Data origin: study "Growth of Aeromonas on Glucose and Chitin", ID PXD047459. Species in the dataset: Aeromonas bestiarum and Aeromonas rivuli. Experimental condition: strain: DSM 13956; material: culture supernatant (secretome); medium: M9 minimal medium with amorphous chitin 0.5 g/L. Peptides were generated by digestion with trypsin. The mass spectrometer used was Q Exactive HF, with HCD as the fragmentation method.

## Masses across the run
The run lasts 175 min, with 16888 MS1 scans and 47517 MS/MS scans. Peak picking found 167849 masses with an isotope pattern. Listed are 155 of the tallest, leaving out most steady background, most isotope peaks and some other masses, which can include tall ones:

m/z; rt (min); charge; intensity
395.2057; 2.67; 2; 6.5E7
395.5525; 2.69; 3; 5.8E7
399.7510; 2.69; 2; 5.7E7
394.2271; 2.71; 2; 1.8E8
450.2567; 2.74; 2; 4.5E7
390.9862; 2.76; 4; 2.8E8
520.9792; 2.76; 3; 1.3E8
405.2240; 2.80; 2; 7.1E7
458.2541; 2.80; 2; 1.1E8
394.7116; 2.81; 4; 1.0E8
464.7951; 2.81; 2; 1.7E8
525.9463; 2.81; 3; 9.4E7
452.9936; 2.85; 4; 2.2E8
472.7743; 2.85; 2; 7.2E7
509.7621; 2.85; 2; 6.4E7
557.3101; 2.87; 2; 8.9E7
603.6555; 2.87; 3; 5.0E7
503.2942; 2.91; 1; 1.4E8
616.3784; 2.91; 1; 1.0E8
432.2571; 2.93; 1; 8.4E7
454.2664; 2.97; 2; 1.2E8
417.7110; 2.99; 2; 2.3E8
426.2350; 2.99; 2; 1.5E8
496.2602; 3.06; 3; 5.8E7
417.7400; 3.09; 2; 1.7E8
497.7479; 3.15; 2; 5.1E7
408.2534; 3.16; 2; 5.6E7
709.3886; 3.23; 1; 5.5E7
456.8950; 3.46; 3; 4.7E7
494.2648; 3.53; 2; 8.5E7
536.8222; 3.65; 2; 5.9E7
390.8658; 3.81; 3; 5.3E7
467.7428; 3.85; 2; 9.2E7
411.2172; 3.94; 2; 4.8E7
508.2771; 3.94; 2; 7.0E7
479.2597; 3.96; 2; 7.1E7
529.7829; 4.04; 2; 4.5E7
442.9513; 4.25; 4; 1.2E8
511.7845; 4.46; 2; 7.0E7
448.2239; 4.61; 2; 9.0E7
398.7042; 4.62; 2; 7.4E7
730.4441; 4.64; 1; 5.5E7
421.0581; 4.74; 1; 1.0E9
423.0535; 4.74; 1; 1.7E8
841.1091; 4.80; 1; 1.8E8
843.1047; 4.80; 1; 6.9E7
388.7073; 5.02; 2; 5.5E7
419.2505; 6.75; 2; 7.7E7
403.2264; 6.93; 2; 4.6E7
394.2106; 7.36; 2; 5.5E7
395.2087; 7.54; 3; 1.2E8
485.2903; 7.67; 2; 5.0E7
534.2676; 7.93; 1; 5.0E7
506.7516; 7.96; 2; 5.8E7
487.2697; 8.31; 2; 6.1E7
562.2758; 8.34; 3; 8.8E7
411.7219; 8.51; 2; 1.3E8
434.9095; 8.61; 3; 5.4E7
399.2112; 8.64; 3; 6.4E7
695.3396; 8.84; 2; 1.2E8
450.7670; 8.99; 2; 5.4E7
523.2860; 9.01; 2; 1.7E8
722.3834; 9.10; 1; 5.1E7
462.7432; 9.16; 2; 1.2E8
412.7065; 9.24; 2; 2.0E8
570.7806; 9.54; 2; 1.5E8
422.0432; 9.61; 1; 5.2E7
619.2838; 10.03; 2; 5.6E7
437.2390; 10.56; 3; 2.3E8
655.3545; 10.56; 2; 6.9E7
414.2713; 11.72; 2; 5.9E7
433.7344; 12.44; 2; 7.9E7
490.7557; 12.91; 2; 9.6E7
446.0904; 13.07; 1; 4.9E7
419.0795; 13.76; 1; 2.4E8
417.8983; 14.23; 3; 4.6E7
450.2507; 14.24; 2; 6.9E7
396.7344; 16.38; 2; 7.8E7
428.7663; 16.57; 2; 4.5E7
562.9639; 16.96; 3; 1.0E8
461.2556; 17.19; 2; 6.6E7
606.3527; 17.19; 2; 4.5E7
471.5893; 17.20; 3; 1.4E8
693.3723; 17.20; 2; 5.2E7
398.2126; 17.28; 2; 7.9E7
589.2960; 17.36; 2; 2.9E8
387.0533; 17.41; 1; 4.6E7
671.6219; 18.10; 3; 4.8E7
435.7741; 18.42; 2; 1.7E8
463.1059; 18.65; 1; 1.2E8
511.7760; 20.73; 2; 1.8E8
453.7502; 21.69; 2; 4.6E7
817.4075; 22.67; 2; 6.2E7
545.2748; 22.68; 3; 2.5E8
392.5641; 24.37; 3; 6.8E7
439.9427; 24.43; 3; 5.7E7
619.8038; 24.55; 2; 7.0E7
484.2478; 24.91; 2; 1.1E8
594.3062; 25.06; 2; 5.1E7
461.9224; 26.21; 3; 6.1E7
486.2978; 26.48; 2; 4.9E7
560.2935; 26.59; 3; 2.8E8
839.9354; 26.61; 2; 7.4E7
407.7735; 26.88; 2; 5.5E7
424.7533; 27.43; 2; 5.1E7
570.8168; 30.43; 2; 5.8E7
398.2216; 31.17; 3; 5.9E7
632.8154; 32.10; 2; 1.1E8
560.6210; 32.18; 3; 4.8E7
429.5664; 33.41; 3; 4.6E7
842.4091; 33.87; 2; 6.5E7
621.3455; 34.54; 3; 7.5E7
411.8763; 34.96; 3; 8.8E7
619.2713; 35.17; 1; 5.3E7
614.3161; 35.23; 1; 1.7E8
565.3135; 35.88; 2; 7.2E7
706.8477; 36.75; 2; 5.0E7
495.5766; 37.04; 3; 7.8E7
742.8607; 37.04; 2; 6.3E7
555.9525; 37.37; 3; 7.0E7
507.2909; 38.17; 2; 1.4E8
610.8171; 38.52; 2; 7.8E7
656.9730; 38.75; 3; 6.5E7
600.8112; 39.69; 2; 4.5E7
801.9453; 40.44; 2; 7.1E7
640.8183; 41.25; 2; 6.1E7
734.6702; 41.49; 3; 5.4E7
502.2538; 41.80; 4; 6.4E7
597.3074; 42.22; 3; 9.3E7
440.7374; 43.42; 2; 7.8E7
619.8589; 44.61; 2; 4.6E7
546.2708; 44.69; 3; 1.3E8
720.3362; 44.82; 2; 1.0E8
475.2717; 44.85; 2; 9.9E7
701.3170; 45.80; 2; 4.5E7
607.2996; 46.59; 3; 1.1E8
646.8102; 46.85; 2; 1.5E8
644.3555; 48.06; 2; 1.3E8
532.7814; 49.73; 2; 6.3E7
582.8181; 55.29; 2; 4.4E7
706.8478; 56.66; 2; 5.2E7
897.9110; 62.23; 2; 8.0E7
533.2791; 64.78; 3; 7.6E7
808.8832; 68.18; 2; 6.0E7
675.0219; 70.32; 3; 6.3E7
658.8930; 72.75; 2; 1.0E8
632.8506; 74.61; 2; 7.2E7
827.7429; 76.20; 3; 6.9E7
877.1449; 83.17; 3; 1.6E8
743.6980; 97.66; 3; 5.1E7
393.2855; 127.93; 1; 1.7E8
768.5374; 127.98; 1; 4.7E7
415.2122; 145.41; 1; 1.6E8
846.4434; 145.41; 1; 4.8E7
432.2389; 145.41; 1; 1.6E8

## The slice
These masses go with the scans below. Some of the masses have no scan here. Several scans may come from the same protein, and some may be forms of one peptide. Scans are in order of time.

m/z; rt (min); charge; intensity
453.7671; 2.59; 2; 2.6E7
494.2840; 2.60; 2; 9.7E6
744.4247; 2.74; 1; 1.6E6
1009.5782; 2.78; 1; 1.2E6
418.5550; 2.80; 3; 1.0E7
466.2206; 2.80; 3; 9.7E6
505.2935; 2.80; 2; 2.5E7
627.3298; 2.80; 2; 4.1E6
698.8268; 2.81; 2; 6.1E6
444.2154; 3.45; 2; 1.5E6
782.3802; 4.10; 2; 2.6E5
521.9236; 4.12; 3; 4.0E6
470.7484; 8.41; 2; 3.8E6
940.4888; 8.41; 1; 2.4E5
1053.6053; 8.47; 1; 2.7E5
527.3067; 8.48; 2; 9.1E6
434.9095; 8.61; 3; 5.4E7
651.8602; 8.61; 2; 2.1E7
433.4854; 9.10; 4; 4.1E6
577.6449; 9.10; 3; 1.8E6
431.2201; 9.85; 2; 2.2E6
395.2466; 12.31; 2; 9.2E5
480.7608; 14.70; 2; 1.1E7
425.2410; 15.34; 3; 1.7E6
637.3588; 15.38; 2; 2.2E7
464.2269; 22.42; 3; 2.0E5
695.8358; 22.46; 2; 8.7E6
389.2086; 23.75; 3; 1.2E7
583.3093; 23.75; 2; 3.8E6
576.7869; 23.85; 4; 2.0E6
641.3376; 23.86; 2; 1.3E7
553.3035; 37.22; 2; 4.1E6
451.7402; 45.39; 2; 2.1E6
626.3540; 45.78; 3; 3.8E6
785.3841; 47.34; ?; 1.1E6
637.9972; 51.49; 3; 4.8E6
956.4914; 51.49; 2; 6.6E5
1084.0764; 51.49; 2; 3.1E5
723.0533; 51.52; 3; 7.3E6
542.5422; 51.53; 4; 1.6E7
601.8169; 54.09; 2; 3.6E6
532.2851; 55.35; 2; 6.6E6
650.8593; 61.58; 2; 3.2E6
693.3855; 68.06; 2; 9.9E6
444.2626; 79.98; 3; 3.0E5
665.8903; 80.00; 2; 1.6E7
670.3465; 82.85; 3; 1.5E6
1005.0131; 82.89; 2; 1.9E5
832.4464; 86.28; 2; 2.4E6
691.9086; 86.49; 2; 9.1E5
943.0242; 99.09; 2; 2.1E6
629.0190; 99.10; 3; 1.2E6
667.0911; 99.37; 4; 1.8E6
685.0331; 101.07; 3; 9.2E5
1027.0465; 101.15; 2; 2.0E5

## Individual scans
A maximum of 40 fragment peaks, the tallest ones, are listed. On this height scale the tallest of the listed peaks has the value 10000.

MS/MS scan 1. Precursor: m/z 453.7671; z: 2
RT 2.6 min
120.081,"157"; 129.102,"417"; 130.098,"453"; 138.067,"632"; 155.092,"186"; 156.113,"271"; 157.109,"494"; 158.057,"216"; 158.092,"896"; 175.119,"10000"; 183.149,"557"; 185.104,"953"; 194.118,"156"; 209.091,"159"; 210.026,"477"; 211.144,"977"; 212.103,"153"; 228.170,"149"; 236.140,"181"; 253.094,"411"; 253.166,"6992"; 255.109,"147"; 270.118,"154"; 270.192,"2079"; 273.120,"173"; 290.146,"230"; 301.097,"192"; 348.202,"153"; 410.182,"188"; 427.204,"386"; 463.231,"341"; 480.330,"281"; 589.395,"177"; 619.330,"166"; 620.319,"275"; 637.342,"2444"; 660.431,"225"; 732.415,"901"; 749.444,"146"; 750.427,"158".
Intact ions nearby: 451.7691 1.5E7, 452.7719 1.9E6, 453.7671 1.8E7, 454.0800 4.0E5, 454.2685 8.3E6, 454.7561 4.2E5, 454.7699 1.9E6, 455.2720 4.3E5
Labelled peaks: y1 = 175.12 | y2 = 290.15 | y3 = 427.20 | y5 = 637.34 | b2 = 270.19 | b4 = 480.33 | b6 = 732.42 | y1-H2O = 157.11 | y1-NH3 = 158.09 | y2-NH3 = 273.12 | y3-NH3 = 410.18 | y5-H2O = 619.33 | y5-NH3 = 620.32 | b2-NH3 = 253.17 | internal PL-CO = 183.15 | internal PL = 211.14 | internal HD = 253.09 | internal PLH = 348.20 | internal PLHD = 463.23
Proposed sequence: IRPLHDR
Confidence in the match: 0.95
Competing matches: none

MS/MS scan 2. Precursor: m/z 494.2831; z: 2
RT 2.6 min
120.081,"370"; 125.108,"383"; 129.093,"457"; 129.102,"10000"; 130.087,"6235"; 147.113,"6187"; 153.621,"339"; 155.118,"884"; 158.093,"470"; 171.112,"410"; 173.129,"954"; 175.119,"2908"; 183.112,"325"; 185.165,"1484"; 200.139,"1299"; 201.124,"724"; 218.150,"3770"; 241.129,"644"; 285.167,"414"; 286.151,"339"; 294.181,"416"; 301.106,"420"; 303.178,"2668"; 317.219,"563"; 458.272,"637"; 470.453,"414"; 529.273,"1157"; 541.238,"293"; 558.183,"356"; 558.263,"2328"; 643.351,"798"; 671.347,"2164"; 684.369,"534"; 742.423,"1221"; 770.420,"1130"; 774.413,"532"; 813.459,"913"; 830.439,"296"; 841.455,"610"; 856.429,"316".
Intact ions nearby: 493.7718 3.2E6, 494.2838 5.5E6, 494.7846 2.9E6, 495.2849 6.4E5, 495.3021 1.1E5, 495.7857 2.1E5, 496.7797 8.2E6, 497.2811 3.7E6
Labelled peaks: y1 = 147.11 | y2 = 218.15 | y3 = 317.22 | b5 = 558.26 | b6 = 671.35 | b7 = 770.42 | b8 = 841.46 | y1-H2O = 129.10 | y1-NH3 = 130.09 | y2-H2O = 200.14 | y2-NH3 = 201.12 | b2-NH3 = 241.13 | b5-NH3 = 541.24 | a6 = 643.35 | a7 = 742.42 | a8 = 813.46 | internal VA = 171.11
Proposed sequence: TRDNAIVAK
Confidence in the match: 0.85
Competing matches: none

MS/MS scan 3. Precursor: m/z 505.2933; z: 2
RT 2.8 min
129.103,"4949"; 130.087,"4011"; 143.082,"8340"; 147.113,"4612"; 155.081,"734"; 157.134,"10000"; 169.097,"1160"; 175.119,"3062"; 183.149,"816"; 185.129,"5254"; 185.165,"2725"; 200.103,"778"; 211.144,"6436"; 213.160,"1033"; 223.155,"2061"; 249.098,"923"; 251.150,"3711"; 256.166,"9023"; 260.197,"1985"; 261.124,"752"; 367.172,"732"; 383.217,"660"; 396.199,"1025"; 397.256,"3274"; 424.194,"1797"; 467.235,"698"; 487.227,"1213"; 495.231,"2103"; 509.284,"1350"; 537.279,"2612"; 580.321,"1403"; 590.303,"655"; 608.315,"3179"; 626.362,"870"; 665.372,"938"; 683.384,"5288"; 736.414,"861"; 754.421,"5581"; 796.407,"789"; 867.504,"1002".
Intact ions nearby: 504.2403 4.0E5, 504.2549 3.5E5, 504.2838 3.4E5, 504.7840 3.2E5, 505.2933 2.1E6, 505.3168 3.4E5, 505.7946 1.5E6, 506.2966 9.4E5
Labelled peaks: y1 = 147.11 | y2 = 260.20 | y3 = 397.26 | y5 = 626.36 | y6 = 683.38 | y7 = 754.42 | y8 = 867.50 | b2 = 143.08 | b3 = 256.17 | y1-H2O = 129.10 | y1-NH3 = 130.09 | y6-H2O = 665.37 | y7-H2O = 736.41 | internal AL-CO = 157.13 | internal AL = 185.13 | internal HI-CO = 223.16 | internal HI = 251.15 | internal TQH = 367.17 | internal GTQH = 424.19
Proposed sequence: AALAGTQHIK
Confidence in the match: 0.99
Competing matches: none

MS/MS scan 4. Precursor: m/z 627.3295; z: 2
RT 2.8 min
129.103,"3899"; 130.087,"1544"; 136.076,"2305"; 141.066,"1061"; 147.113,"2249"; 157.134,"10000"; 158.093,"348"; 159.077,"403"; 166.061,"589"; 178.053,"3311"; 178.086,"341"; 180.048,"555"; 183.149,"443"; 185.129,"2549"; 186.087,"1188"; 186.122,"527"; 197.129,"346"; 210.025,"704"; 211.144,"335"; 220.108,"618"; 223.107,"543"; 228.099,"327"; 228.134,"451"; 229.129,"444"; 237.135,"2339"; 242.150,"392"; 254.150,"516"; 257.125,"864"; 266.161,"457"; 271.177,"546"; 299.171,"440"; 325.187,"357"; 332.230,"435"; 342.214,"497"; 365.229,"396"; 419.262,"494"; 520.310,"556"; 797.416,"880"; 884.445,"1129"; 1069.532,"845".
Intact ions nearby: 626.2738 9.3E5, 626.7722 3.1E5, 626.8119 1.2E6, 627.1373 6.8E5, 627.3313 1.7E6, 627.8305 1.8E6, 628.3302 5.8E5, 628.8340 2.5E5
Labelled peaks: y1 = 147.11 | y3 = 332.23 | y4 = 419.26 | y5 = 520.31 | y8 = 797.42 | y9 = 884.45 | y12 = 1069.53 | b2 = 185.13 | b3 = 242.15 | b4 = 299.17 | y1-H2O = 129.10 | y1-NH3 = 130.09 | a2 = 157.13 | a4 = 271.18 | internal AS-H2O = 141.07 | internal AS = 159.08 | internal GGA = 186.09 | internal GK = 186.12 | internal LGG = 228.13 | Y immonium = 136.08
Proposed sequence: ALGGASGGYTSGKK
Confidence in the match: 0.99
Competing matches: none

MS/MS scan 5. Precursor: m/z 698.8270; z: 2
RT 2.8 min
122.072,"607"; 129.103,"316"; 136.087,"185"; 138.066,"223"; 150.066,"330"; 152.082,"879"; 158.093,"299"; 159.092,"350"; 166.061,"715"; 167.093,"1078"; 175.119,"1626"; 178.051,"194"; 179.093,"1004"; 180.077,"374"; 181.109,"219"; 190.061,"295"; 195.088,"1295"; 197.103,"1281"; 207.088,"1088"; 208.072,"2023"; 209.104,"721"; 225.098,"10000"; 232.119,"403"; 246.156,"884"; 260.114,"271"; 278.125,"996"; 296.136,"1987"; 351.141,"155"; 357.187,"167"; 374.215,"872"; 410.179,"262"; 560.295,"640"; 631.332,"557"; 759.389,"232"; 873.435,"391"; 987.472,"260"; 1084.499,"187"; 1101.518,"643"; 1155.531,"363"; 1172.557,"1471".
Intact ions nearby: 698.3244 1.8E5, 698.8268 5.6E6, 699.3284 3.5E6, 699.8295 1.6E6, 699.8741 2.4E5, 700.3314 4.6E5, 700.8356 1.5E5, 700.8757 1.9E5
Labelled peaks: y1 = 175.12 | y2 = 246.16 | y3 = 374.22 | y4 = 560.30 | y5 = 631.33 | y6 = 759.39 | y7 = 873.44 | y8 = 987.47 | y9 = 1101.52 | y10 = 1172.56 | b2 = 225.10 | b3 = 296.14 | b4 = 410.18 | y1-NH3 = 158.09 | y3-NH3 = 357.19 | y9-NH3 = 1084.50 | y10-NH3 = 1155.53 | b2-H2O = 207.09 | b3-H2O = 278.13 | a2 = 197.10 | internal HA-CO = 181.11 | internal HA = 209.10 | W immonium = 159.09
Proposed sequence: SHANNNQAWQAR
Confidence in the match: 0.99
Competing matches: none

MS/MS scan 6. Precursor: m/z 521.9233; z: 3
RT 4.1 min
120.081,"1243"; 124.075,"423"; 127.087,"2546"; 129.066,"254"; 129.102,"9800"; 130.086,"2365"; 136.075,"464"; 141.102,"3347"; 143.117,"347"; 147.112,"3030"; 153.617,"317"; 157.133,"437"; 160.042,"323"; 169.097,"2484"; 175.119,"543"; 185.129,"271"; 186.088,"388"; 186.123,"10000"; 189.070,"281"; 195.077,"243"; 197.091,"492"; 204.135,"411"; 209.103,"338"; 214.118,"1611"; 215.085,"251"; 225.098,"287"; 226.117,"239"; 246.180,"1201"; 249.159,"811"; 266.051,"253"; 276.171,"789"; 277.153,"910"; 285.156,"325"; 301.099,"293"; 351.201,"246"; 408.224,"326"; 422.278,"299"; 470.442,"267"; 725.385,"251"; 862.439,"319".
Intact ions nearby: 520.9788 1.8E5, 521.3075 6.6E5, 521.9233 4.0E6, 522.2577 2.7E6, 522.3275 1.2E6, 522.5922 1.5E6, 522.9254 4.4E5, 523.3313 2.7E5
Labelled peaks: y1 = 147.11 | y3 = 422.28 | y6 = 725.39 | y7 = 862.44 | b2 = 214.12 | b3 = 285.16 | y1-H2O = 129.10 | y1-NH3 = 130.09 | b2-NH3 = 197.09 | a2 = 186.12 | internal AG = 129.07 | internal GM = 189.07 | internal AH = 209.10 | internal HS = 225.10 | internal FK = 276.17 | F immonium = 120.08
Proposed sequence: NVAGMTGAHSSEFKK
Confidence in the match: 0.85
Competing matches: none

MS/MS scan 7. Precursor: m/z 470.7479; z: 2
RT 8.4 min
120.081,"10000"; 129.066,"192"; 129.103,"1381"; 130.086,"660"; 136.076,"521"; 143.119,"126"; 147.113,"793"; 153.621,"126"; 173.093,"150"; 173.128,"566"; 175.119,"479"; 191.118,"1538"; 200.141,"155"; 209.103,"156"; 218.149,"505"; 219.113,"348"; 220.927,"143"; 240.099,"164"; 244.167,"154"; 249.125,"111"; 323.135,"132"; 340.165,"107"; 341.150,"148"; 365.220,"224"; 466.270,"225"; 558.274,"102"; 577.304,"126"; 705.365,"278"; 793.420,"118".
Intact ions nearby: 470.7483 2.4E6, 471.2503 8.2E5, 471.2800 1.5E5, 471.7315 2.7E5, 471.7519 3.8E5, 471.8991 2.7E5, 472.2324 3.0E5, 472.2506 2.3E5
Labelled peaks: y1 = 147.11 | y2 = 218.15 | y3 = 365.22 | y4 = 466.27 | y7 = 793.42 | b2 = 219.11 | y1-H2O = 129.10 | y1-NH3 = 130.09 | y2-H2O = 200.14 | y5-NH3 = 577.30 | y6-NH3 = 705.37 | b5-H2O = 558.27 | a2 = 191.12 | internal TF = 249.13 | F immonium = 120.08
Proposed sequence: FAQQTFAK
Confidence in the match: 0.99
Competing matches: none

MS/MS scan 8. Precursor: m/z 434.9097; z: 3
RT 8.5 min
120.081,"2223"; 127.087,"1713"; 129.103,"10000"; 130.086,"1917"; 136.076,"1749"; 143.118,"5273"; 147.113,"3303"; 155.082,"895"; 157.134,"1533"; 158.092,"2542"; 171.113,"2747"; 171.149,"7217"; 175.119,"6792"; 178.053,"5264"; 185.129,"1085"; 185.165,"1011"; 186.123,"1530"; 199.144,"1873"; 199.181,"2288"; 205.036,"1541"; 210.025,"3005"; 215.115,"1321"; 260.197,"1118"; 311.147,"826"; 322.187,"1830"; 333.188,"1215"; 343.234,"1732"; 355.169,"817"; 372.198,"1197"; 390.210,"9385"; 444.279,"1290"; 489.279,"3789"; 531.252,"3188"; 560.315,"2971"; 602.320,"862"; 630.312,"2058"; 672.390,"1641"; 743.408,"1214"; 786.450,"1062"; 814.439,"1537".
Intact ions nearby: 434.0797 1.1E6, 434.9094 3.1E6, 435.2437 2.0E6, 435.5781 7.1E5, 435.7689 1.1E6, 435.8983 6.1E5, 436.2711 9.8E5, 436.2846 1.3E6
Labelled peaks: y1 = 175.12 | y3 = 333.19 | y4 = 390.21 | y5 = 489.28 | y6 = 560.32 | b5 = 531.25 | b7 = 743.41 | b8 = 814.44 | y1-NH3 = 158.09 | y2-NH3 = 215.12 | y4-H2O = 372.20 | a8 = 786.45
Proposed sequence: STRGEVLAVGTGR
Confidence in the match: 0.99
Competing matches: none

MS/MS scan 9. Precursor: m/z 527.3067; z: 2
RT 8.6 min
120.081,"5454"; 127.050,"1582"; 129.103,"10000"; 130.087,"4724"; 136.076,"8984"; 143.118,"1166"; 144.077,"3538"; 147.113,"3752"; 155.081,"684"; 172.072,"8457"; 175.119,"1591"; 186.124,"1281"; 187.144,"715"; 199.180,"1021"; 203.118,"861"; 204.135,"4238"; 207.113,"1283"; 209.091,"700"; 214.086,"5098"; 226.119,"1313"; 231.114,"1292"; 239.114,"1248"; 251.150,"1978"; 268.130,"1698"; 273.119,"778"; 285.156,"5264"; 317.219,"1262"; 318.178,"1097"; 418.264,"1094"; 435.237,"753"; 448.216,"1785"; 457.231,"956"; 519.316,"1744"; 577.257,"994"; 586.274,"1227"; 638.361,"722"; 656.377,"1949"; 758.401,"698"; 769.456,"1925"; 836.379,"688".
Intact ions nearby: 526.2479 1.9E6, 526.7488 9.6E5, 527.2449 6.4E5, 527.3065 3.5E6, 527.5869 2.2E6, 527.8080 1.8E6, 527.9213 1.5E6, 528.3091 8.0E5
Labelled peaks: y1 = 147.11 | y2 = 204.14 | y3 = 317.22 | y4 = 418.26 | y5 = 519.32 | y6 = 656.38 | y7 = 769.46 | b2 = 172.07 | b3 = 285.16 | y1-H2O = 129.10 | y1-NH3 = 130.09 | y2-H2O = 186.12 | y6-H2O = 638.36 | b3-NH3 = 268.13 | a2 = 144.08 | internal HT = 239.11 | internal IH = 251.15
Proposed sequence: NGIIHTTLGK
Confidence in the match: 0.99
Competing matches: none

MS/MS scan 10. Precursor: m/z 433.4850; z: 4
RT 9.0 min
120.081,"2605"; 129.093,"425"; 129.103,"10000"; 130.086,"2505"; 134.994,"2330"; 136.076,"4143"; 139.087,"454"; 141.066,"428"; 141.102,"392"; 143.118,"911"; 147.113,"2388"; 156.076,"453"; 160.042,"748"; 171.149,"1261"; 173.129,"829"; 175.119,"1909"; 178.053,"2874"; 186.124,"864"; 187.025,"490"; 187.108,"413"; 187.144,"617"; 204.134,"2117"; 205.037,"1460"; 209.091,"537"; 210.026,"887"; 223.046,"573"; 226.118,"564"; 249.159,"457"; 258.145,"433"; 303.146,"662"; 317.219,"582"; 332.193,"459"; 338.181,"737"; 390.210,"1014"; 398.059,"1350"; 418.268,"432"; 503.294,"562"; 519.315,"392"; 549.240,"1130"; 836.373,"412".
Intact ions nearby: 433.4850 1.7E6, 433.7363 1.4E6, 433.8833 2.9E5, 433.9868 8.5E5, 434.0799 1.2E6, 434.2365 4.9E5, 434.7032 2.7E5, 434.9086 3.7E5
Against scan 9, the neutral mass is about 677.31 Da heavier. Recurring here: that scan's y1, y2, y3, y4 and y5.
Labelled peaks: y1 = 147.11 | y2 = 204.13 | y3 = 317.22 | y4 = 418.27 | y5 = 519.32 | b4 = 549.24 | y1-H2O = 129.10 | y1-NH3 = 130.09 | y2-H2O = 186.12 | y2-NH3 = 187.11 | b2-NH3 = 303.15 | Y immonium = 136.08
Proposed sequence: YRNDKN[+0.9840]GIIHTTLGK
Confidence in the match: 0.90
Competing matches: none

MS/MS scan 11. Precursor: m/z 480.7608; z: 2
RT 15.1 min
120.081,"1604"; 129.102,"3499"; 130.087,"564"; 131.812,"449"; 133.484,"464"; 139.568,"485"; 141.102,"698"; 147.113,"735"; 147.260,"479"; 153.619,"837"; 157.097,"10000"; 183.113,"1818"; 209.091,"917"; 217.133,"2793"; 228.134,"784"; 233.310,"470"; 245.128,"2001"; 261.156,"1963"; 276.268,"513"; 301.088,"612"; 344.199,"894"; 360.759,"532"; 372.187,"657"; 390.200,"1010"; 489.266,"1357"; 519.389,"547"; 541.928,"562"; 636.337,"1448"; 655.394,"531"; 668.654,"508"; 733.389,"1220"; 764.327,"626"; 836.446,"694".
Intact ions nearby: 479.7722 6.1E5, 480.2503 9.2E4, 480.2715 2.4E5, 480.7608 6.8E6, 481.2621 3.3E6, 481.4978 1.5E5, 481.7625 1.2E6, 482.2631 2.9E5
Labelled peaks: y1 = 147.11 | y3 = 261.16 | y4 = 390.20 | y5 = 489.27 | y6 = 636.34 | y7 = 733.39 | b2 = 157.10 | b3 = 228.13 | y1-NH3 = 130.09 | y4-H2O = 372.19 | a2 = 129.10 | internal PF-CO = 217.13 | internal PF = 245.13 | internal PFV = 344.20 | F immonium = 120.08
Proposed sequence: VGAPFVEGGK
Confidence in the match: 0.99
Competing matches: none

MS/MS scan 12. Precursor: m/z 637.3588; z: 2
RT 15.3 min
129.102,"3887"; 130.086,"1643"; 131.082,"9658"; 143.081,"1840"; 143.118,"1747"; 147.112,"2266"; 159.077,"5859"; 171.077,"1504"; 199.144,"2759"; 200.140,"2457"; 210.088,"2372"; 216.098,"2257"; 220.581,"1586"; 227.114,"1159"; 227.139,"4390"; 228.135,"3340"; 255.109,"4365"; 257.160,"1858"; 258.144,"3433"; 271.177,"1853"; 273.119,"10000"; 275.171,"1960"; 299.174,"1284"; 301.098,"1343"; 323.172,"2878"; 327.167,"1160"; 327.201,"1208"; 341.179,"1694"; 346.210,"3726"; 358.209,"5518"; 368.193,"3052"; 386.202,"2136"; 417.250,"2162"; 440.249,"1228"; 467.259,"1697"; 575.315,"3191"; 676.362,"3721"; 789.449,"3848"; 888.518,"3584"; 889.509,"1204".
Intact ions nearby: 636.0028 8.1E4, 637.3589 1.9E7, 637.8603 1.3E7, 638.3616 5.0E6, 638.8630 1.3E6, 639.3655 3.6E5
Labelled peaks: y1 = 147.11 | y2 = 275.17 | y3 = 346.21 | y4 = 417.25 | y6 = 575.32 | y7 = 676.36 | y8 = 789.45 | y9 = 888.52 | b2 = 159.08 | b3 = 216.10 | b4 = 273.12 | b5 = 386.20 | y1-H2O = 129.10 | y1-NH3 = 130.09 | y2-H2O = 257.16 | y2-NH3 = 258.14 | b4-H2O = 255.11 | b5-H2O = 368.19 | b6-H2O = 467.26 | a2 = 131.08 | a5 = 358.21 | internal AA = 143.08 | internal GGI = 228.14 | internal GGIV = 327.20
Proposed sequence: SAGGIVLTGTAAQK
Confidence in the match: 0.99
Competing matches: none

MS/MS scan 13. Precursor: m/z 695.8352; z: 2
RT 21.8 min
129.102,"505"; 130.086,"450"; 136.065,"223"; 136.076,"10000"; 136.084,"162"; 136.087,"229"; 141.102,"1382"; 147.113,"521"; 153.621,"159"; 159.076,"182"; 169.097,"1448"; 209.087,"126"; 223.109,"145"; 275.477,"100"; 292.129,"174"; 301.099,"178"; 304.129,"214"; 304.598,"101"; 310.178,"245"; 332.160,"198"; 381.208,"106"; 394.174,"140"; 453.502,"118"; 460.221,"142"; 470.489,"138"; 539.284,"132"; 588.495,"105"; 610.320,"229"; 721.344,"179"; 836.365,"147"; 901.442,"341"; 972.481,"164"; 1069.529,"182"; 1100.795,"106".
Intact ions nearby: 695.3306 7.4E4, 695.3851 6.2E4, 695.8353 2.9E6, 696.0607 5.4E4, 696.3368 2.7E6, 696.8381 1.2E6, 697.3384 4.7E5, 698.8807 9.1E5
Labelled peaks: y1 = 147.11 | y5 = 610.32 | b3 = 332.16 | b5 = 460.22 | y1-H2O = 129.10 | y1-NH3 = 130.09 | internal SA = 159.08 | Y immonium = 136.08
Proposed sequence: FPSAGSAYTYAQK
Confidence in the match: 0.90
Competing matches: none

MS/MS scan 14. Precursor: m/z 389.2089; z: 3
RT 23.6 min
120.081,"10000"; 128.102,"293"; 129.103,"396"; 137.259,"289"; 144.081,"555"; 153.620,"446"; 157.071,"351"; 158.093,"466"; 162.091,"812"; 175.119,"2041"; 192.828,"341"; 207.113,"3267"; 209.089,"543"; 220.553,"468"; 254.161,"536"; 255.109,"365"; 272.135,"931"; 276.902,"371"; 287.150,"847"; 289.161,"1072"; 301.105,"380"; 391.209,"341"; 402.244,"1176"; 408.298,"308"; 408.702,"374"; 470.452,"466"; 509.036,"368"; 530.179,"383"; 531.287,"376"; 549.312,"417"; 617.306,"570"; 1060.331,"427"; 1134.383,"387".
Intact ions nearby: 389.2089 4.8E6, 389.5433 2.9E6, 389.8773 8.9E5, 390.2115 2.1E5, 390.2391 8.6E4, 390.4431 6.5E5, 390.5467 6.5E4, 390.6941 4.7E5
Labelled peaks: y1 = 175.12 | y2 = 289.16 | y3 = 402.24 | y4 = 549.31 | b3 = 391.21 | b5 = 617.31 | y1-NH3 = 158.09 | y2-NH3 = 272.14 | y8-NH3 2+ = 531.29 | a2 = 207.11 | internal RP = 254.16 | F immonium = 120.08
Proposed sequence: SFRPEFINR
Confidence in the match: 0.99
Competing matches: none

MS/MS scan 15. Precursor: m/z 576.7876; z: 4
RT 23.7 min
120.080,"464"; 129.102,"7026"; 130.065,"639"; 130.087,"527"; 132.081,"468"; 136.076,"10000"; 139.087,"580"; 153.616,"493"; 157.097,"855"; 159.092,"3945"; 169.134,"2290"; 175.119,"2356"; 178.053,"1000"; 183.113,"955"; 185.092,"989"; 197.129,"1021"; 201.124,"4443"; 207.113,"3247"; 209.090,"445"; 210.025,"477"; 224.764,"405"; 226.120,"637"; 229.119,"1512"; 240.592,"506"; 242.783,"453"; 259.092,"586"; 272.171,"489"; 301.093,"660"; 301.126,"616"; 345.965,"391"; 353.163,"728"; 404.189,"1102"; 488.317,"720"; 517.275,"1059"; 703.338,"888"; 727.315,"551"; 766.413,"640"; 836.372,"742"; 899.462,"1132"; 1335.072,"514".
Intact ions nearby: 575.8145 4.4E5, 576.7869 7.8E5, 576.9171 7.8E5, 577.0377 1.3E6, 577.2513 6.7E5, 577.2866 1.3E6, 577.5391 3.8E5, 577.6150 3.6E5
Labelled peaks: y1 = 175.12 | y2 = 272.17 | y5 = 517.28 | y7 = 703.34 | y9 = 899.46 | b2 = 229.12 | y4-NH3 2+ = 207.11 | a2 = 201.12 | internal PV-CO = 169.13 | internal PV = 197.13 | internal EE = 259.09 | Y immonium = 136.08
Proposed sequence: VEEYYNHTQLKPVADSGTPR
Confidence in the match: 0.90
Competing matches: none

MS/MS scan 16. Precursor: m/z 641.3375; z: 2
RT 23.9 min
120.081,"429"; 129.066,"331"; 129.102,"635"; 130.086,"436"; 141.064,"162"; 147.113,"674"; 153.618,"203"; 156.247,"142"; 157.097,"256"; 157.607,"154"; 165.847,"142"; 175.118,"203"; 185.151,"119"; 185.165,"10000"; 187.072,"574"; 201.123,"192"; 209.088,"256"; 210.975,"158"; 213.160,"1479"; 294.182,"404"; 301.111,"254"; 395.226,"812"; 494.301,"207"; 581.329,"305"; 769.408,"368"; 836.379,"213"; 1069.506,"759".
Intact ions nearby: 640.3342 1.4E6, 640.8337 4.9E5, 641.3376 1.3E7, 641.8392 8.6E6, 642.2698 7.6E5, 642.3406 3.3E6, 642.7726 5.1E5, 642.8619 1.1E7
Labelled peaks: y1 = 147.11 | y2 = 294.18 | y3 = 395.23 | y4 = 494.30 | y5 = 581.33 | y7 = 769.41 | y11 = 1069.51 | b2 = 213.16 | y1-H2O = 129.10 | y1-NH3 = 130.09 | a2 = 185.17 | internal VG = 157.10 | internal GE = 187.07 | internal VT = 201.12 | F immonium = 120.08
Proposed sequence: LVGGGESTSVTFK
Confidence in the match: 0.99
Competing matches: none

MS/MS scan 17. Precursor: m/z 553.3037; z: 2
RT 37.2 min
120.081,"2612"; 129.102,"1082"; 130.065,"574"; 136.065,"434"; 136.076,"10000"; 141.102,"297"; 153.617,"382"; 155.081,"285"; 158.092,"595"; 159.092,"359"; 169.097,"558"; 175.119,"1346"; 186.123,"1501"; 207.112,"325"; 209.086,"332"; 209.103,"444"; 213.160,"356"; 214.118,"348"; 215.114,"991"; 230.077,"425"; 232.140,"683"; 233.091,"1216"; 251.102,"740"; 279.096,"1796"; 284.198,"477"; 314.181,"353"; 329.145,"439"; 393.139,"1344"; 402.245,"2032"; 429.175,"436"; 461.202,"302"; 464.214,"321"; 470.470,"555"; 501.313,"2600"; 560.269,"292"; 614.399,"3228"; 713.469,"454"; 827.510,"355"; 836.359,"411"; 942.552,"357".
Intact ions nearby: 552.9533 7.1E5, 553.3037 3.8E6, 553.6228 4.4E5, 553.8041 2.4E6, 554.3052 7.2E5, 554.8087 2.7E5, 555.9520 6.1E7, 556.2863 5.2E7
Labelled peaks: y1 = 175.12 | y2 = 232.14 | y4 = 402.25 | y5 = 501.31 | y6 = 614.40 | y7 = 713.47 | y8 = 827.51 | b2 = 279.10 | b3 = 393.14 | y1-NH3 = 158.09 | y2-NH3 = 215.11 | y3-NH3 = 314.18 | a2 = 251.10 | internal NV-CO = 186.12 | internal VL = 213.16 | internal NV = 214.12 | internal DN = 230.08 | internal LVA = 284.20 | internal DNV = 329.15 | Y immonium = 136.08
Proposed sequence: YDNVLVAVGR
Confidence in the match: 0.99
Competing matches: none

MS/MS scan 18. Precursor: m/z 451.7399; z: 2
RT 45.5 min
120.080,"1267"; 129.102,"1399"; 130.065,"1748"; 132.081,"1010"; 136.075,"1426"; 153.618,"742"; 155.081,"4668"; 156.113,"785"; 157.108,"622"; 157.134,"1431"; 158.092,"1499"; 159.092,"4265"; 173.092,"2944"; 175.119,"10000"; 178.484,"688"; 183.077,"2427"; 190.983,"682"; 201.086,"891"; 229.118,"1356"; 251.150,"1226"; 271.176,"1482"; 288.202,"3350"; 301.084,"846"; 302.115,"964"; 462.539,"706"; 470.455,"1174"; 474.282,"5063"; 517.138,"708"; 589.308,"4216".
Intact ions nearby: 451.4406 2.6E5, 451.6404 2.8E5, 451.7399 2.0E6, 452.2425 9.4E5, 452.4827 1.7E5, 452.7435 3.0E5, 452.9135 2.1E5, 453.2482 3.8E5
Labelled peaks: y1 = 175.12 | y2 = 288.20 | y3 = 474.28 | y4 = 589.31 | b2 = 201.09 | y1-H2O = 157.11 | y1-NH3 = 158.09 | y2-NH3 = 271.18 | b2-H2O = 183.08 | a2 = 173.09 | internal ID = 229.12 | internal DW = 302.12 | W immonium = 159.09
Proposed sequence: EAIDWLR
Confidence in the match: 0.98
Competing matches: none

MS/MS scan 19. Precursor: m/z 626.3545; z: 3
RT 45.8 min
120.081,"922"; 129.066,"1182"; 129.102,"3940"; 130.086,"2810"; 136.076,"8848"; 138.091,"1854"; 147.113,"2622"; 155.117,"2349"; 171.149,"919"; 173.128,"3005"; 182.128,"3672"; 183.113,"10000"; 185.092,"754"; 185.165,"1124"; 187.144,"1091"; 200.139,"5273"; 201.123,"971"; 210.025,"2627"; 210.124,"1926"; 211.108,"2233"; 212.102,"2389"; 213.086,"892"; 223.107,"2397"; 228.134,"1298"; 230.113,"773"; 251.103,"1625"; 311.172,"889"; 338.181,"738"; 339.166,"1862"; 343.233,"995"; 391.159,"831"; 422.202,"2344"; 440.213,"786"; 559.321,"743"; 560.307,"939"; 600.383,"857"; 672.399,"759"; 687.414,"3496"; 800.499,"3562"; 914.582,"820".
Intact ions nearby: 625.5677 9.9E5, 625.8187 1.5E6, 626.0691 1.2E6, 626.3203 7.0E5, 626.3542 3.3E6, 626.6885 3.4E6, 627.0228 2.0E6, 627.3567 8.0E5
Labelled peaks: y1 = 147.11 | y3 = 343.23 | y5 = 600.38 | y6 = 687.41 | y7 = 800.50 | b2 = 228.13 | y1-H2O = 129.10 | y1-NH3 = 130.09 | b2-H2O = 210.12 | b2-NH3 = 211.11 | b3-H2O = 338.18 | b3-NH3 = 339.17 | b4-NH3 = 440.21 | a2 = 200.14 | internal TV-CO = 173.13 | internal TV-H2O = 183.11 | internal TV = 201.12 | internal QT-H2O = 212.10 | internal SY-CO = 223.11 | internal QT = 230.11 | internal SY = 251.10 | Y immonium = 136.08
Proposed sequence: QVQTVSYGTILSTRPVK
Confidence in the match: 0.45
Competing matches: QVQTVSYGTIISTRPVK 0.45

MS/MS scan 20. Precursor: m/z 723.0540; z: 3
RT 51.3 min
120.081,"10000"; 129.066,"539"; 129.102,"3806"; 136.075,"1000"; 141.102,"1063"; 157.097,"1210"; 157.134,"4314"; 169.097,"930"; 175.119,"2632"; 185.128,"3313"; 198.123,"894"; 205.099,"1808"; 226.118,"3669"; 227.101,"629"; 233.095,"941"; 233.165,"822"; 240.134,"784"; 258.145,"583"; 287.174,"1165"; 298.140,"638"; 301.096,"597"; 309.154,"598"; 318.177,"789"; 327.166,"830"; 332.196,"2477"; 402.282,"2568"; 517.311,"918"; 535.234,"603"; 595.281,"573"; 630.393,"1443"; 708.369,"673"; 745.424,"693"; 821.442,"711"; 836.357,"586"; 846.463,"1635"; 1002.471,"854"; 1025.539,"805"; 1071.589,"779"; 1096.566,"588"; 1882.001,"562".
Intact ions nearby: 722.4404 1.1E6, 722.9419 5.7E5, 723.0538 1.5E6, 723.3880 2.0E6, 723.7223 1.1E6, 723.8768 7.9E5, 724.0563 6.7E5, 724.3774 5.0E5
Labelled peaks: y1 = 175.12 | y3 = 402.28 | y4 = 517.31 | y5 = 630.39 | y6 = 745.42 | y7 = 846.46 | y9 = 1071.59 | b2 = 185.13 | b6 = 595.28 | b6 2+ = 298.14 | b7 = 708.37 | b8 = 821.44 | b10 = 1025.54 | b11 = 1096.57 | a2 = 157.13 | internal GA = 129.07 | internal AP-CO = 141.10 | internal AP = 169.10 | internal PQ-CO = 198.12 | internal FG = 205.10 | internal PQ = 226.12 | internal PQT-H2O = 309.15 | internal PQT = 327.17 | F immonium = 120.08
Proposed sequence: ALSEHGIIFGAPQTDIDKVR
Confidence in the match: 0.99
Competing matches: none

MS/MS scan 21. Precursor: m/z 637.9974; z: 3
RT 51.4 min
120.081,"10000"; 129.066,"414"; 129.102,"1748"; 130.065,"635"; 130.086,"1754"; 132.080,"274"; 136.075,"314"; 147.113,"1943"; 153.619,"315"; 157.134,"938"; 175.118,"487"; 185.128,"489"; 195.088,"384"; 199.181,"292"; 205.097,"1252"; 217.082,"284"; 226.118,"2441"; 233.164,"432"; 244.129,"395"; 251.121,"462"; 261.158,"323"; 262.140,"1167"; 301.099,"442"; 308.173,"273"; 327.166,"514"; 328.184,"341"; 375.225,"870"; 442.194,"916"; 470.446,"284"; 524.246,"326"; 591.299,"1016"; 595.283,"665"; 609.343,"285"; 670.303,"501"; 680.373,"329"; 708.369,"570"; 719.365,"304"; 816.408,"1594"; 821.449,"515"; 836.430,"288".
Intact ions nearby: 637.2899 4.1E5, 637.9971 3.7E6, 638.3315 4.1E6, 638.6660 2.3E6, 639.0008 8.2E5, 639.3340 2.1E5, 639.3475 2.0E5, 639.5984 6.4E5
Compared with scan 20, this peptide measures about 255.17 Da lighter. The peaks in common include that scan's b2, b6, b7 and b8. Shifted by that mass: that scan's y3 to 147.11 (y1 here), y4 to 262.14 (y2 here), y5 to 375.23 (y3 here), y7 to 591.30 (y5 here), y9 to 816.41 (y7 here).
Labelled peaks: y1 = 147.11 | y2 = 262.14 | y3 = 375.23 | y5 = 591.30 | y6 = 719.37 | y7 = 816.41 | b2 = 185.13 | b6 = 595.28 | b7 = 708.37 | b8 = 821.45 | y1-H2O = 129.10 | y1-NH3 = 130.09 | y2-H2O = 244.13 | a2 = 157.13 | a7 = 680.37 | internal GA = 129.07 | internal HG = 195.09 | internal FG = 205.10 | internal SE = 217.08 | internal PQ = 226.12 | internal IF-CO = 233.16 | internal IF = 261.16 | internal HGI = 308.17 | internal PQT = 327.17 | internal PQTD = 442.19 | internal PQTDID = 670.30 | F immonium = 120.08
Proposed sequence: ALSEHGIIFGAPQTDIDK
Confidence in the match: 0.99
Competing matches: none

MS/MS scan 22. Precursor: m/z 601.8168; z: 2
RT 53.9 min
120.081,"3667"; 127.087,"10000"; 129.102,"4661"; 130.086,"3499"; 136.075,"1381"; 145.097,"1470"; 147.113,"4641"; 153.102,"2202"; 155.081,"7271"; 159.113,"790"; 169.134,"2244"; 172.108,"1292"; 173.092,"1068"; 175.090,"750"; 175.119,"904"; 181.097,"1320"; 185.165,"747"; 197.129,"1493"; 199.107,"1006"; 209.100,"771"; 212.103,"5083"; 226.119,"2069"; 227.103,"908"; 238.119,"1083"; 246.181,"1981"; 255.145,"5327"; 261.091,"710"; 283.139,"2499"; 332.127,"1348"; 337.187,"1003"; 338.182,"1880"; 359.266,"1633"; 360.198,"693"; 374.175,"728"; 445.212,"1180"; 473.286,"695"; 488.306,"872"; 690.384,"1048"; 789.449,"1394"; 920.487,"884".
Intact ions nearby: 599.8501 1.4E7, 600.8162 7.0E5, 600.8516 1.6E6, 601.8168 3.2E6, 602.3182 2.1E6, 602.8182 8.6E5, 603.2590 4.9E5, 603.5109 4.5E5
Labelled peaks: y1 = 147.11 | y2 = 246.18 | y3 = 359.27 | y4 = 488.31 | y6 = 690.38 | y7 = 789.45 | y8 = 920.49 | b2 = 155.08 | b3 = 212.10 | b4 = 283.14 | y1-H2O = 129.10 | y1-NH3 = 130.09 | y6-NH3 2+ = 337.19 | a2 = 127.09 | a4 = 255.15 | internal PGA = 226.12 | internal ME = 261.09 | internal AME = 332.13 | internal MEL = 374.18 | internal AMEL = 445.21
Proposed sequence: GPGAMVAMELVK
Confidence in the match: 0.99
Competing matches: none

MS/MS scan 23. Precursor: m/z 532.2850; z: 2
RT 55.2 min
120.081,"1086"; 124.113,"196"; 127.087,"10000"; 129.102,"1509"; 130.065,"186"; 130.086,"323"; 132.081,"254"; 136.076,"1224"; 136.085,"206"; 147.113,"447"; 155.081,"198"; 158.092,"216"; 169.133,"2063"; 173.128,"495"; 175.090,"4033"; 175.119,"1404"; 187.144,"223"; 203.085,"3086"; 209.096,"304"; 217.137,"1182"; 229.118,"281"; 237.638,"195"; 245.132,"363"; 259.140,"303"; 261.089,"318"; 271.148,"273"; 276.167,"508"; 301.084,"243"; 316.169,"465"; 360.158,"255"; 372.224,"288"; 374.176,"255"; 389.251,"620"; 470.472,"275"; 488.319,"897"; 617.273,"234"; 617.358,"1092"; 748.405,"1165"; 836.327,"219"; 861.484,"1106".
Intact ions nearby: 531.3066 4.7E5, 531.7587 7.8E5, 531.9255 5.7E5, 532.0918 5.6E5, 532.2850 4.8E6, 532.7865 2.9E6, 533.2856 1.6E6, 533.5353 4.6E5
Labelled peaks: y1 = 175.12 | y2 = 276.17 | y3 = 389.25 | y4 = 488.32 | y5 = 617.36 | y6 = 748.41 | y7 = 861.48 | b2 = 203.09 | b3 = 316.17 | y1-NH3 = 158.09 | y2-NH3 = 259.14 | y3-NH3 = 372.22 | a2 = 175.09 | internal MEV = 360.16 | internal LME = 374.18
Proposed sequence: AMLMEVLTR
Confidence in the match: 0.99
Competing matches: none

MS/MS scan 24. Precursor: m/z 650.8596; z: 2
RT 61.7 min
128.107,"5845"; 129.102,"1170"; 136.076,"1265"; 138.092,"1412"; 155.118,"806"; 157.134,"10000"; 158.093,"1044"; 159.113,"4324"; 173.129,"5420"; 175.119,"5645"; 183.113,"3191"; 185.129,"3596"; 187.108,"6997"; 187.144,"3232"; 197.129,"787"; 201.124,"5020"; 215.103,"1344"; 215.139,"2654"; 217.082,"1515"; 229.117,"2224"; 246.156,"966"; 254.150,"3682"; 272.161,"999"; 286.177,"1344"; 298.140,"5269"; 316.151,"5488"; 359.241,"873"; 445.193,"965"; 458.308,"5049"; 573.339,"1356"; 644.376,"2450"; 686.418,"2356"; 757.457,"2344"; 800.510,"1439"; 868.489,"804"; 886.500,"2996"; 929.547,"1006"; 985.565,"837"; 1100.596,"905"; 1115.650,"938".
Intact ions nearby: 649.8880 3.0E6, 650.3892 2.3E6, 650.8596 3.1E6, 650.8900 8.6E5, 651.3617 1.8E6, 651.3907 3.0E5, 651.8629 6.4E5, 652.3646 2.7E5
Labelled peaks: y1 = 175.12 | y2 = 246.16 | y3 = 359.24 | y4 = 458.31 | y5 = 573.34 | y6 = 644.38 | y7 = 757.46 | y8 = 886.50 | y9 = 985.57 | y10 = 1100.60 | b2 = 201.12 | b3 = 316.15 | y1-NH3 = 158.09 | y8-H2O = 868.49 | b2-H2O = 183.11 | b3-H2O = 298.14 | a2 = 173.13 | internal IA-CO = 157.13 | internal IA = 185.13 | internal DV-CO = 187.11 | internal DV = 215.10 | internal TD = 217.08 | internal VE = 229.12 | internal TDVE = 445.19
Proposed sequence: VTDVEIADVLAR
Confidence in the match: 0.99
Competing matches: none

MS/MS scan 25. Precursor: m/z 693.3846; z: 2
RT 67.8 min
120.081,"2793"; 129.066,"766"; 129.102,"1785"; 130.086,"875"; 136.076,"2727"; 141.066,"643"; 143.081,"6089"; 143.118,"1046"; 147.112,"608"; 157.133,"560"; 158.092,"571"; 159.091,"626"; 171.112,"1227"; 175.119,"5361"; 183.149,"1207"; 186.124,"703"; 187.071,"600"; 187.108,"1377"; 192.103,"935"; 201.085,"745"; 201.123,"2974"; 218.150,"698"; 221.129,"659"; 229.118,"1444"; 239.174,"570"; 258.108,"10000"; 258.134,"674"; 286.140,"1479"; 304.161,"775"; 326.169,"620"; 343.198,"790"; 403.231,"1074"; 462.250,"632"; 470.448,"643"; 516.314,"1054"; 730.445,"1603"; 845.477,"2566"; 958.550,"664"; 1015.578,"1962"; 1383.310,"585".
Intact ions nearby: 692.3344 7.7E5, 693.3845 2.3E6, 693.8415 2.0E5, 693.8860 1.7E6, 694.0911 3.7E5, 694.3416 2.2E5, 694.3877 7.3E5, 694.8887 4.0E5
Labelled peaks: y1 = 175.12 | y2 = 304.16 | y3 = 403.23 | y4 = 516.31 | y6 = 730.45 | y7 = 845.48 | y8 = 958.55 | y9 = 1015.58 | b2 = 143.08 | b3 = 258.11 | y1-NH3 = 158.09 | internal LG-CO = 143.12 | internal LG = 171.11 | internal AD = 187.07 | internal DL-CO = 201.12 | internal DL = 229.12 | internal DLG = 286.14
Proposed sequence: AADLGLDTIIVER
Confidence in the match: 0.99
Competing matches: none

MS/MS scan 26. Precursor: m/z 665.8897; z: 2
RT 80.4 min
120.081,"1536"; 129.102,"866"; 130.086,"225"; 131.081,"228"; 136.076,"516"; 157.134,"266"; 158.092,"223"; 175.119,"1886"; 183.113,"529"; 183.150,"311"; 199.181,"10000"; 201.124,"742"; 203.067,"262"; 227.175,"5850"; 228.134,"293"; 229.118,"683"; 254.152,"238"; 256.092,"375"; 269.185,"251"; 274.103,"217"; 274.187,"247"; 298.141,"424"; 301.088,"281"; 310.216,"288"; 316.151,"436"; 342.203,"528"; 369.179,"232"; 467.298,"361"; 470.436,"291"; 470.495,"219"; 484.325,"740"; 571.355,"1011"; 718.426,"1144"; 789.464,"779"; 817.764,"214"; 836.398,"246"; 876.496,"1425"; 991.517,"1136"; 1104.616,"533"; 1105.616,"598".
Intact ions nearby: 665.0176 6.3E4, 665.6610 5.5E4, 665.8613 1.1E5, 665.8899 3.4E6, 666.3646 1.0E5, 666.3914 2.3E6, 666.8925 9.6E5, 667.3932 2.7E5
Labelled peaks: y1 = 175.12 | y2 = 274.19 | y4 = 484.33 | y5 = 571.36 | y6 = 718.43 | y7 = 789.46 | y8 = 876.50 | y9 = 991.52 | y10 = 1104.62 | b2 = 227.18 | y1-NH3 = 158.09 | y4-NH3 = 467.30 | a2 = 199.18 | internal LD-CO = 201.12 | internal DS = 203.07 | internal LD = 229.12 | internal DSA-H2O = 256.09 | internal DSA = 274.10 | internal LDS-H2O = 298.14 | internal LDS = 316.15 | internal LLD = 342.20 | F immonium = 120.08 | y10 13C = 1105.62
Proposed sequence: LLLDSAFSPIVR
Confidence in the match: 0.99
Competing matches: none

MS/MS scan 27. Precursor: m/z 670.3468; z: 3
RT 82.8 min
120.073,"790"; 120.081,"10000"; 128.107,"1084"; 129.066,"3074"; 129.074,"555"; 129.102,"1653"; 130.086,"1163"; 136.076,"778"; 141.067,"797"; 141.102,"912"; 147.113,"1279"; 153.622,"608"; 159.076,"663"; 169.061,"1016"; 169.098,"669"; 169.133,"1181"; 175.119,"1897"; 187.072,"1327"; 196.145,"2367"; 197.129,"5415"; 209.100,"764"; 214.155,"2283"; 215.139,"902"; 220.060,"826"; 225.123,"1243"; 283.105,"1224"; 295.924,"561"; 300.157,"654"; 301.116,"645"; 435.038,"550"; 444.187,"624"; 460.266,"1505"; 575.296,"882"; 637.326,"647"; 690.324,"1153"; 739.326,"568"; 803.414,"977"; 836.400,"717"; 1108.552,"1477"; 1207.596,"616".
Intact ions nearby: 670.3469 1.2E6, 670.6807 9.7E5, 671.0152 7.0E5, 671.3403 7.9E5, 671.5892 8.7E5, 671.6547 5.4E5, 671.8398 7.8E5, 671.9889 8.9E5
Labelled peaks: y1 = 175.12 | y3 = 460.27 | y4 = 575.30 | y5 = 690.32 | y6 = 803.41 | y9 = 1108.55 | b2-NH3 = 225.12 | b6-H2O = 637.33 | a2 = 214.16 | internal EGN-H2O = 283.11 | internal IEG = 300.16 | internal EGN = 301.12 | F immonium = 120.08
Proposed sequence: QIEGNIFVPAHIDDVWR
Confidence in the match: 0.90
Competing matches: none

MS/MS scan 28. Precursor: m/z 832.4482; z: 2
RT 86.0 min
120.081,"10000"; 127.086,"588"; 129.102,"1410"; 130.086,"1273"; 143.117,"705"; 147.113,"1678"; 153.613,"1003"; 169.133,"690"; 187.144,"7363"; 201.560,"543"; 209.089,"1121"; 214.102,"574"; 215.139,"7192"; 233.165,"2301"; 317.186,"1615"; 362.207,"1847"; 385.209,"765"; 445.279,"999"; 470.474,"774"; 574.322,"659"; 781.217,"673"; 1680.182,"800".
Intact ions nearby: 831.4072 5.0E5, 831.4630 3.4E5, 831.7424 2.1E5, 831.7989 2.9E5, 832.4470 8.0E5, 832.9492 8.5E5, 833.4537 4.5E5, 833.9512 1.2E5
Labelled peaks: y1 = 147.11 | y4 = 445.28 | y5 = 574.32 | b2 = 215.14 | b3 = 362.21 | y1-H2O = 129.10 | y1-NH3 = 130.09 | a2 = 187.14 | F immonium = 120.08
Proposed sequence: TLFLSTGAEAVENAIK
Confidence in the match: 0.55
Competing matches: TIFLSTGAEAVENAIK 0.35

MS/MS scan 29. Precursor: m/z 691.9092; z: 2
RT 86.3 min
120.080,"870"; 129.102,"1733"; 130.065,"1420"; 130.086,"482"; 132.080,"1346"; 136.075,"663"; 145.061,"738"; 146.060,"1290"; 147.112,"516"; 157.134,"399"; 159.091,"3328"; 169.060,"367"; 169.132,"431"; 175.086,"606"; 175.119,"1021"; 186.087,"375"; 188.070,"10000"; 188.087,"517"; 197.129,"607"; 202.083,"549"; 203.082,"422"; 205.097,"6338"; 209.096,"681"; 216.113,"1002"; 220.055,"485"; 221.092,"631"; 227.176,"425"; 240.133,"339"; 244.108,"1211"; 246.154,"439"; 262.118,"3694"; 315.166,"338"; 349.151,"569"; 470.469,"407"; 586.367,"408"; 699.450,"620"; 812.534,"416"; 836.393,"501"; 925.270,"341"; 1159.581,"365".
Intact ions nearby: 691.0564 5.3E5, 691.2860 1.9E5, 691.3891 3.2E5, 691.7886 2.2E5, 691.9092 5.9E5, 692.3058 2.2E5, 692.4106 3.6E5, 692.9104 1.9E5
Labelled peaks: y1 = 175.12 | y2 = 246.15 | y5 = 586.37 | y6 = 699.45 | y7 = 812.53 | b2 = 186.09 | b2-NH3 = 169.06
Proposed sequence: ANSNLALLNLLAR
Confidence in the match: 0.90
Competing matches: none

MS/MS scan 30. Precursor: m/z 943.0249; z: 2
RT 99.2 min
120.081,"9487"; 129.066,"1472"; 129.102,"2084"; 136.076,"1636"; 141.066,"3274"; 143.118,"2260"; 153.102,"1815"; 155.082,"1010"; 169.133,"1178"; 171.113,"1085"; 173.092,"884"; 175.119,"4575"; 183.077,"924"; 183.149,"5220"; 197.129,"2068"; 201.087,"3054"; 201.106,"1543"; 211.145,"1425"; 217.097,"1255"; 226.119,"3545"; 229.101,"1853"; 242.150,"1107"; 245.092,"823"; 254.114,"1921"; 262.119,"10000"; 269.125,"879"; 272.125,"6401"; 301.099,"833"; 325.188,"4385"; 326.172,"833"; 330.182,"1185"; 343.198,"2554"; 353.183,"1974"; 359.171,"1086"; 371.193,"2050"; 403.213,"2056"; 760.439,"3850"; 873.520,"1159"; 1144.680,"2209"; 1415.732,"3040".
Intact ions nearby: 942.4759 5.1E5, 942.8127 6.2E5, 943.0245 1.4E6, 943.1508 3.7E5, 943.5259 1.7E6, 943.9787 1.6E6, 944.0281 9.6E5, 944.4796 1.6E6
Labelled peaks: y1 = 175.12 | y6 = 760.44 | y7 = 873.52 | y10 = 1144.68 | b2 = 201.09 | b3 = 272.13 | b4 = 371.19 | b2-H2O = 183.08 | b3-H2O = 254.11 | b4-H2O = 353.18 | a2 = 173.09 | a4 = 343.20 | internal AAV = 242.15 | F immonium = 120.08
Proposed sequence: EAAVVN[+0.9840]GVGTLLPVFIER
Confidence in the match: 0.85
Competing matches: none

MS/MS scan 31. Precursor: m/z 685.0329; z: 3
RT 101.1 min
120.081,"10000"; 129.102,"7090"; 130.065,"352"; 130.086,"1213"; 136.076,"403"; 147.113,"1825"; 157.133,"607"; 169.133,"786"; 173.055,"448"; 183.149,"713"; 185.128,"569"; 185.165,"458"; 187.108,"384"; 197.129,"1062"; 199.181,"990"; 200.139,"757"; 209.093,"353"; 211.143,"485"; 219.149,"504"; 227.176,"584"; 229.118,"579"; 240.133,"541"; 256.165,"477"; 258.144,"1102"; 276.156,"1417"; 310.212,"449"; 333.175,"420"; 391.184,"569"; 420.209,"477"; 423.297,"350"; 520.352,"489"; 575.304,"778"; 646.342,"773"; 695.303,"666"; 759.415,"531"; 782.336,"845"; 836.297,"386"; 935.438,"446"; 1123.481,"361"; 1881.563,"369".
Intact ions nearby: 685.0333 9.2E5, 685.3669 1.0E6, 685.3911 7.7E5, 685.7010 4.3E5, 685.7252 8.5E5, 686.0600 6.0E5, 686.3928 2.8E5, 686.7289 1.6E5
Labelled peaks: y1 = 147.11 | y2 = 276.16 | y3 = 391.18 | y5 = 575.30 | y6 = 646.34 | y1-H2O = 129.10 | y1-NH3 = 130.09 | y2-H2O = 258.14 | internal LA-CO = 157.13 | internal LA = 185.13 | internal LD = 229.12 | internal LAA = 256.17 | F immonium = 120.08
Proposed sequence: KDQFISSELFVLAALDEK
Confidence in the match: 0.90
Competing matches: none

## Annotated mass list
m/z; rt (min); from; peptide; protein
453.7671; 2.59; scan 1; IRPLHDR; groES
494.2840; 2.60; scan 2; TRDNAIVAK; rplQ
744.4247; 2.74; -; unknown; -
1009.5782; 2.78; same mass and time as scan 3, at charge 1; AALAGTQHIK; clpB
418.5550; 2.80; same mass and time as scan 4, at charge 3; ALGGASGGYTSGKK; kbl
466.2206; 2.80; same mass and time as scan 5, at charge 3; SHANNNQAWQAR; gabT
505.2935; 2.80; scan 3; AALAGTQHIK; clpB
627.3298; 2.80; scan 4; ALGGASGGYTSGKK; kbl
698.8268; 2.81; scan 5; SHANNNQAWQAR; gabT
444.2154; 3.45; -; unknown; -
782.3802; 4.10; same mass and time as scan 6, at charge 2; NVAGMTGAHSSEFKK; pyrG
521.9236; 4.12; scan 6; NVAGMTGAHSSEFKK; pyrG
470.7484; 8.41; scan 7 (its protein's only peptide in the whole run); FAQQTFAK; aguA (rests on one peptide)
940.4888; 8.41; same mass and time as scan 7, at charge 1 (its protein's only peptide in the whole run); FAQQTFAK; aguA (rests on one peptide)
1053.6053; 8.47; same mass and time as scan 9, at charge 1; NGIIHTTLGK; rplA
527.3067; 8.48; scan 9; NGIIHTTLGK; rplA
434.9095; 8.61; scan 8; STRGEVLAVGTGR; groES
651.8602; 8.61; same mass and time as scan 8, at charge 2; STRGEVLAVGTGR; groES
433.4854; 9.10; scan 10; YRNDKN[+0.9840]GIIHTTLGK; rplA
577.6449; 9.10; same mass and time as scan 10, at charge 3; YRNDKN[+0.9840]GIIHTTLGK; rplA
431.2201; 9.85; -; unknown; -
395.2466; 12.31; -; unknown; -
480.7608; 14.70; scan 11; VGAPFVEGGK; rplU
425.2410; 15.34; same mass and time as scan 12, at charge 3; SAGGIVLTGTAAQK; groES
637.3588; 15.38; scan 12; SAGGIVLTGTAAQK; groES
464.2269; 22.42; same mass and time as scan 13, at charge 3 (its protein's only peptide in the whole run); FPSAGSAYTYAQK; APC family permease (A0ABT7PWD2) (rests on one peptide)
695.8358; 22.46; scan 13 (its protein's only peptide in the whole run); FPSAGSAYTYAQK; APC family permease (A0ABT7PWD2) (rests on one peptide)
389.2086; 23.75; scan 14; SFRPEFINR; clpB
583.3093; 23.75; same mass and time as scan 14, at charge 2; SFRPEFINR; clpB
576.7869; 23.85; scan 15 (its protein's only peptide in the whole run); VEEYYNHTQLKPVADSGTPR; ExeM/NucH family extracellular endonuclease (A0AAW7I964) (rests on one peptide)
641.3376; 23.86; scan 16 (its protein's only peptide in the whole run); LVGGGESTSVTFK; azu (rests on one peptide)
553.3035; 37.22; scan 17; YDNVLVAVGR; lpdA
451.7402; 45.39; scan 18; EAIDWLR; kbl
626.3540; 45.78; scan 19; QVQTVSYGTILSTRPVK (I or L uncertain); Glycine zipper 2TM domain-containing protein (A0AAP4JE45)
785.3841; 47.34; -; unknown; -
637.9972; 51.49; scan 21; ALSEHGIIFGAPQTDIDK; lpdA
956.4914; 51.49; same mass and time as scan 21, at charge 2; ALSEHGIIFGAPQTDIDK; lpdA
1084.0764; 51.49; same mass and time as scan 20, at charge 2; ALSEHGIIFGAPQTDIDKVR; lpdA
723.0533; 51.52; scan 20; ALSEHGIIFGAPQTDIDKVR; lpdA
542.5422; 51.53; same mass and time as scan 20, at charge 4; ALSEHGIIFGAPQTDIDKVR; lpdA
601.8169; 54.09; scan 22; GPGAMVAMELVK; gabT
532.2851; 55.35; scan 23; AMLMEVLTR; clpB
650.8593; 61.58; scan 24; VTDVEIADVLAR; clpB
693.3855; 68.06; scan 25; AADLGLDTIIVER; lpdA
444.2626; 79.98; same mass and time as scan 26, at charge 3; LLLDSAFSPIVR; rpoA
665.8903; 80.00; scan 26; LLLDSAFSPIVR; rpoA
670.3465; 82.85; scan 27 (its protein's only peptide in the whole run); QIEGNIFVPAHIDDVWR; SRPBCC domain-containing protein (A0AAP4JBG4) (rests on one peptide)
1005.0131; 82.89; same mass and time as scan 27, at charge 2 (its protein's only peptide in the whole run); QIEGNIFVPAHIDDVWR; SRPBCC domain-containing protein (A0AAP4JBG4) (rests on one peptide)
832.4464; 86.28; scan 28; TLFLSTGAEAVENAIK (I or L uncertain); gabT
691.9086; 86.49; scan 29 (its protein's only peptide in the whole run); ANSNLALLNLLAR; lysA (rests on one peptide)
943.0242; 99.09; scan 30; EAAVVN[+0.9840]GVGTLLPVFIER; gabT
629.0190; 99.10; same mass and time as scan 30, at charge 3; EAAVVN[+0.9840]GVGTLLPVFIER; gabT
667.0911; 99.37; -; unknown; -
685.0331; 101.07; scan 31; KDQFISSELFVLAALDEK; clpB
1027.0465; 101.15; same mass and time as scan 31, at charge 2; KDQFISSELFVLAALDEK; clpB

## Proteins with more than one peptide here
- Scans 1, 8 and 12: 3 peptides of Co-chaperonin GroES (groES, A0AAP4N2T3, Aeromonas bestiarum). These scans cover residues 3-9 and 21-47 of its 97 residues.
- Scans 3, 14, 23, 24 and 31: 5 peptides of Chaperone protein ClpB (clpB, A0A3G9IME2, Aeromonas caviae). These scans cover residues 102-119, 467-476, 531-542 and 739-756 of its 858 residues.
- Scans 4 and 18: 2 peptides of 2-amino-3-ketobutyrate coenzyme A ligase (kbl, A0AAW7IFY9, Aeromonas bestiarum). These scans cover residues 244-264 of its 396 residues.
- Scans 5, 22, 28 and 30: 4 peptides of 4-aminobutyrate--2-oxoglutarate transaminase (gabT, A0ABT7PWD5, Aeromonas bestiarum). These scans cover residues 2-13, 15-32, 108-123 and 353-364 of its 430 residues.
- Scans 9 and 10: 2 peptides of Large ribosomal subunit protein uL1 (rplA, A0AAP4JDX8, Aeromonas bestiarum). These scans cover residues 163-177 of its 233 residues.
- Scans 17, 20, 21 and 25: 4 peptides of Dihydrolipoyl dehydrogenase (lpdA, A0AAW7I0K5, Aeromonas bestiarum). These scans cover residues 25-37, 68-87 and 264-273 of its 475 residues.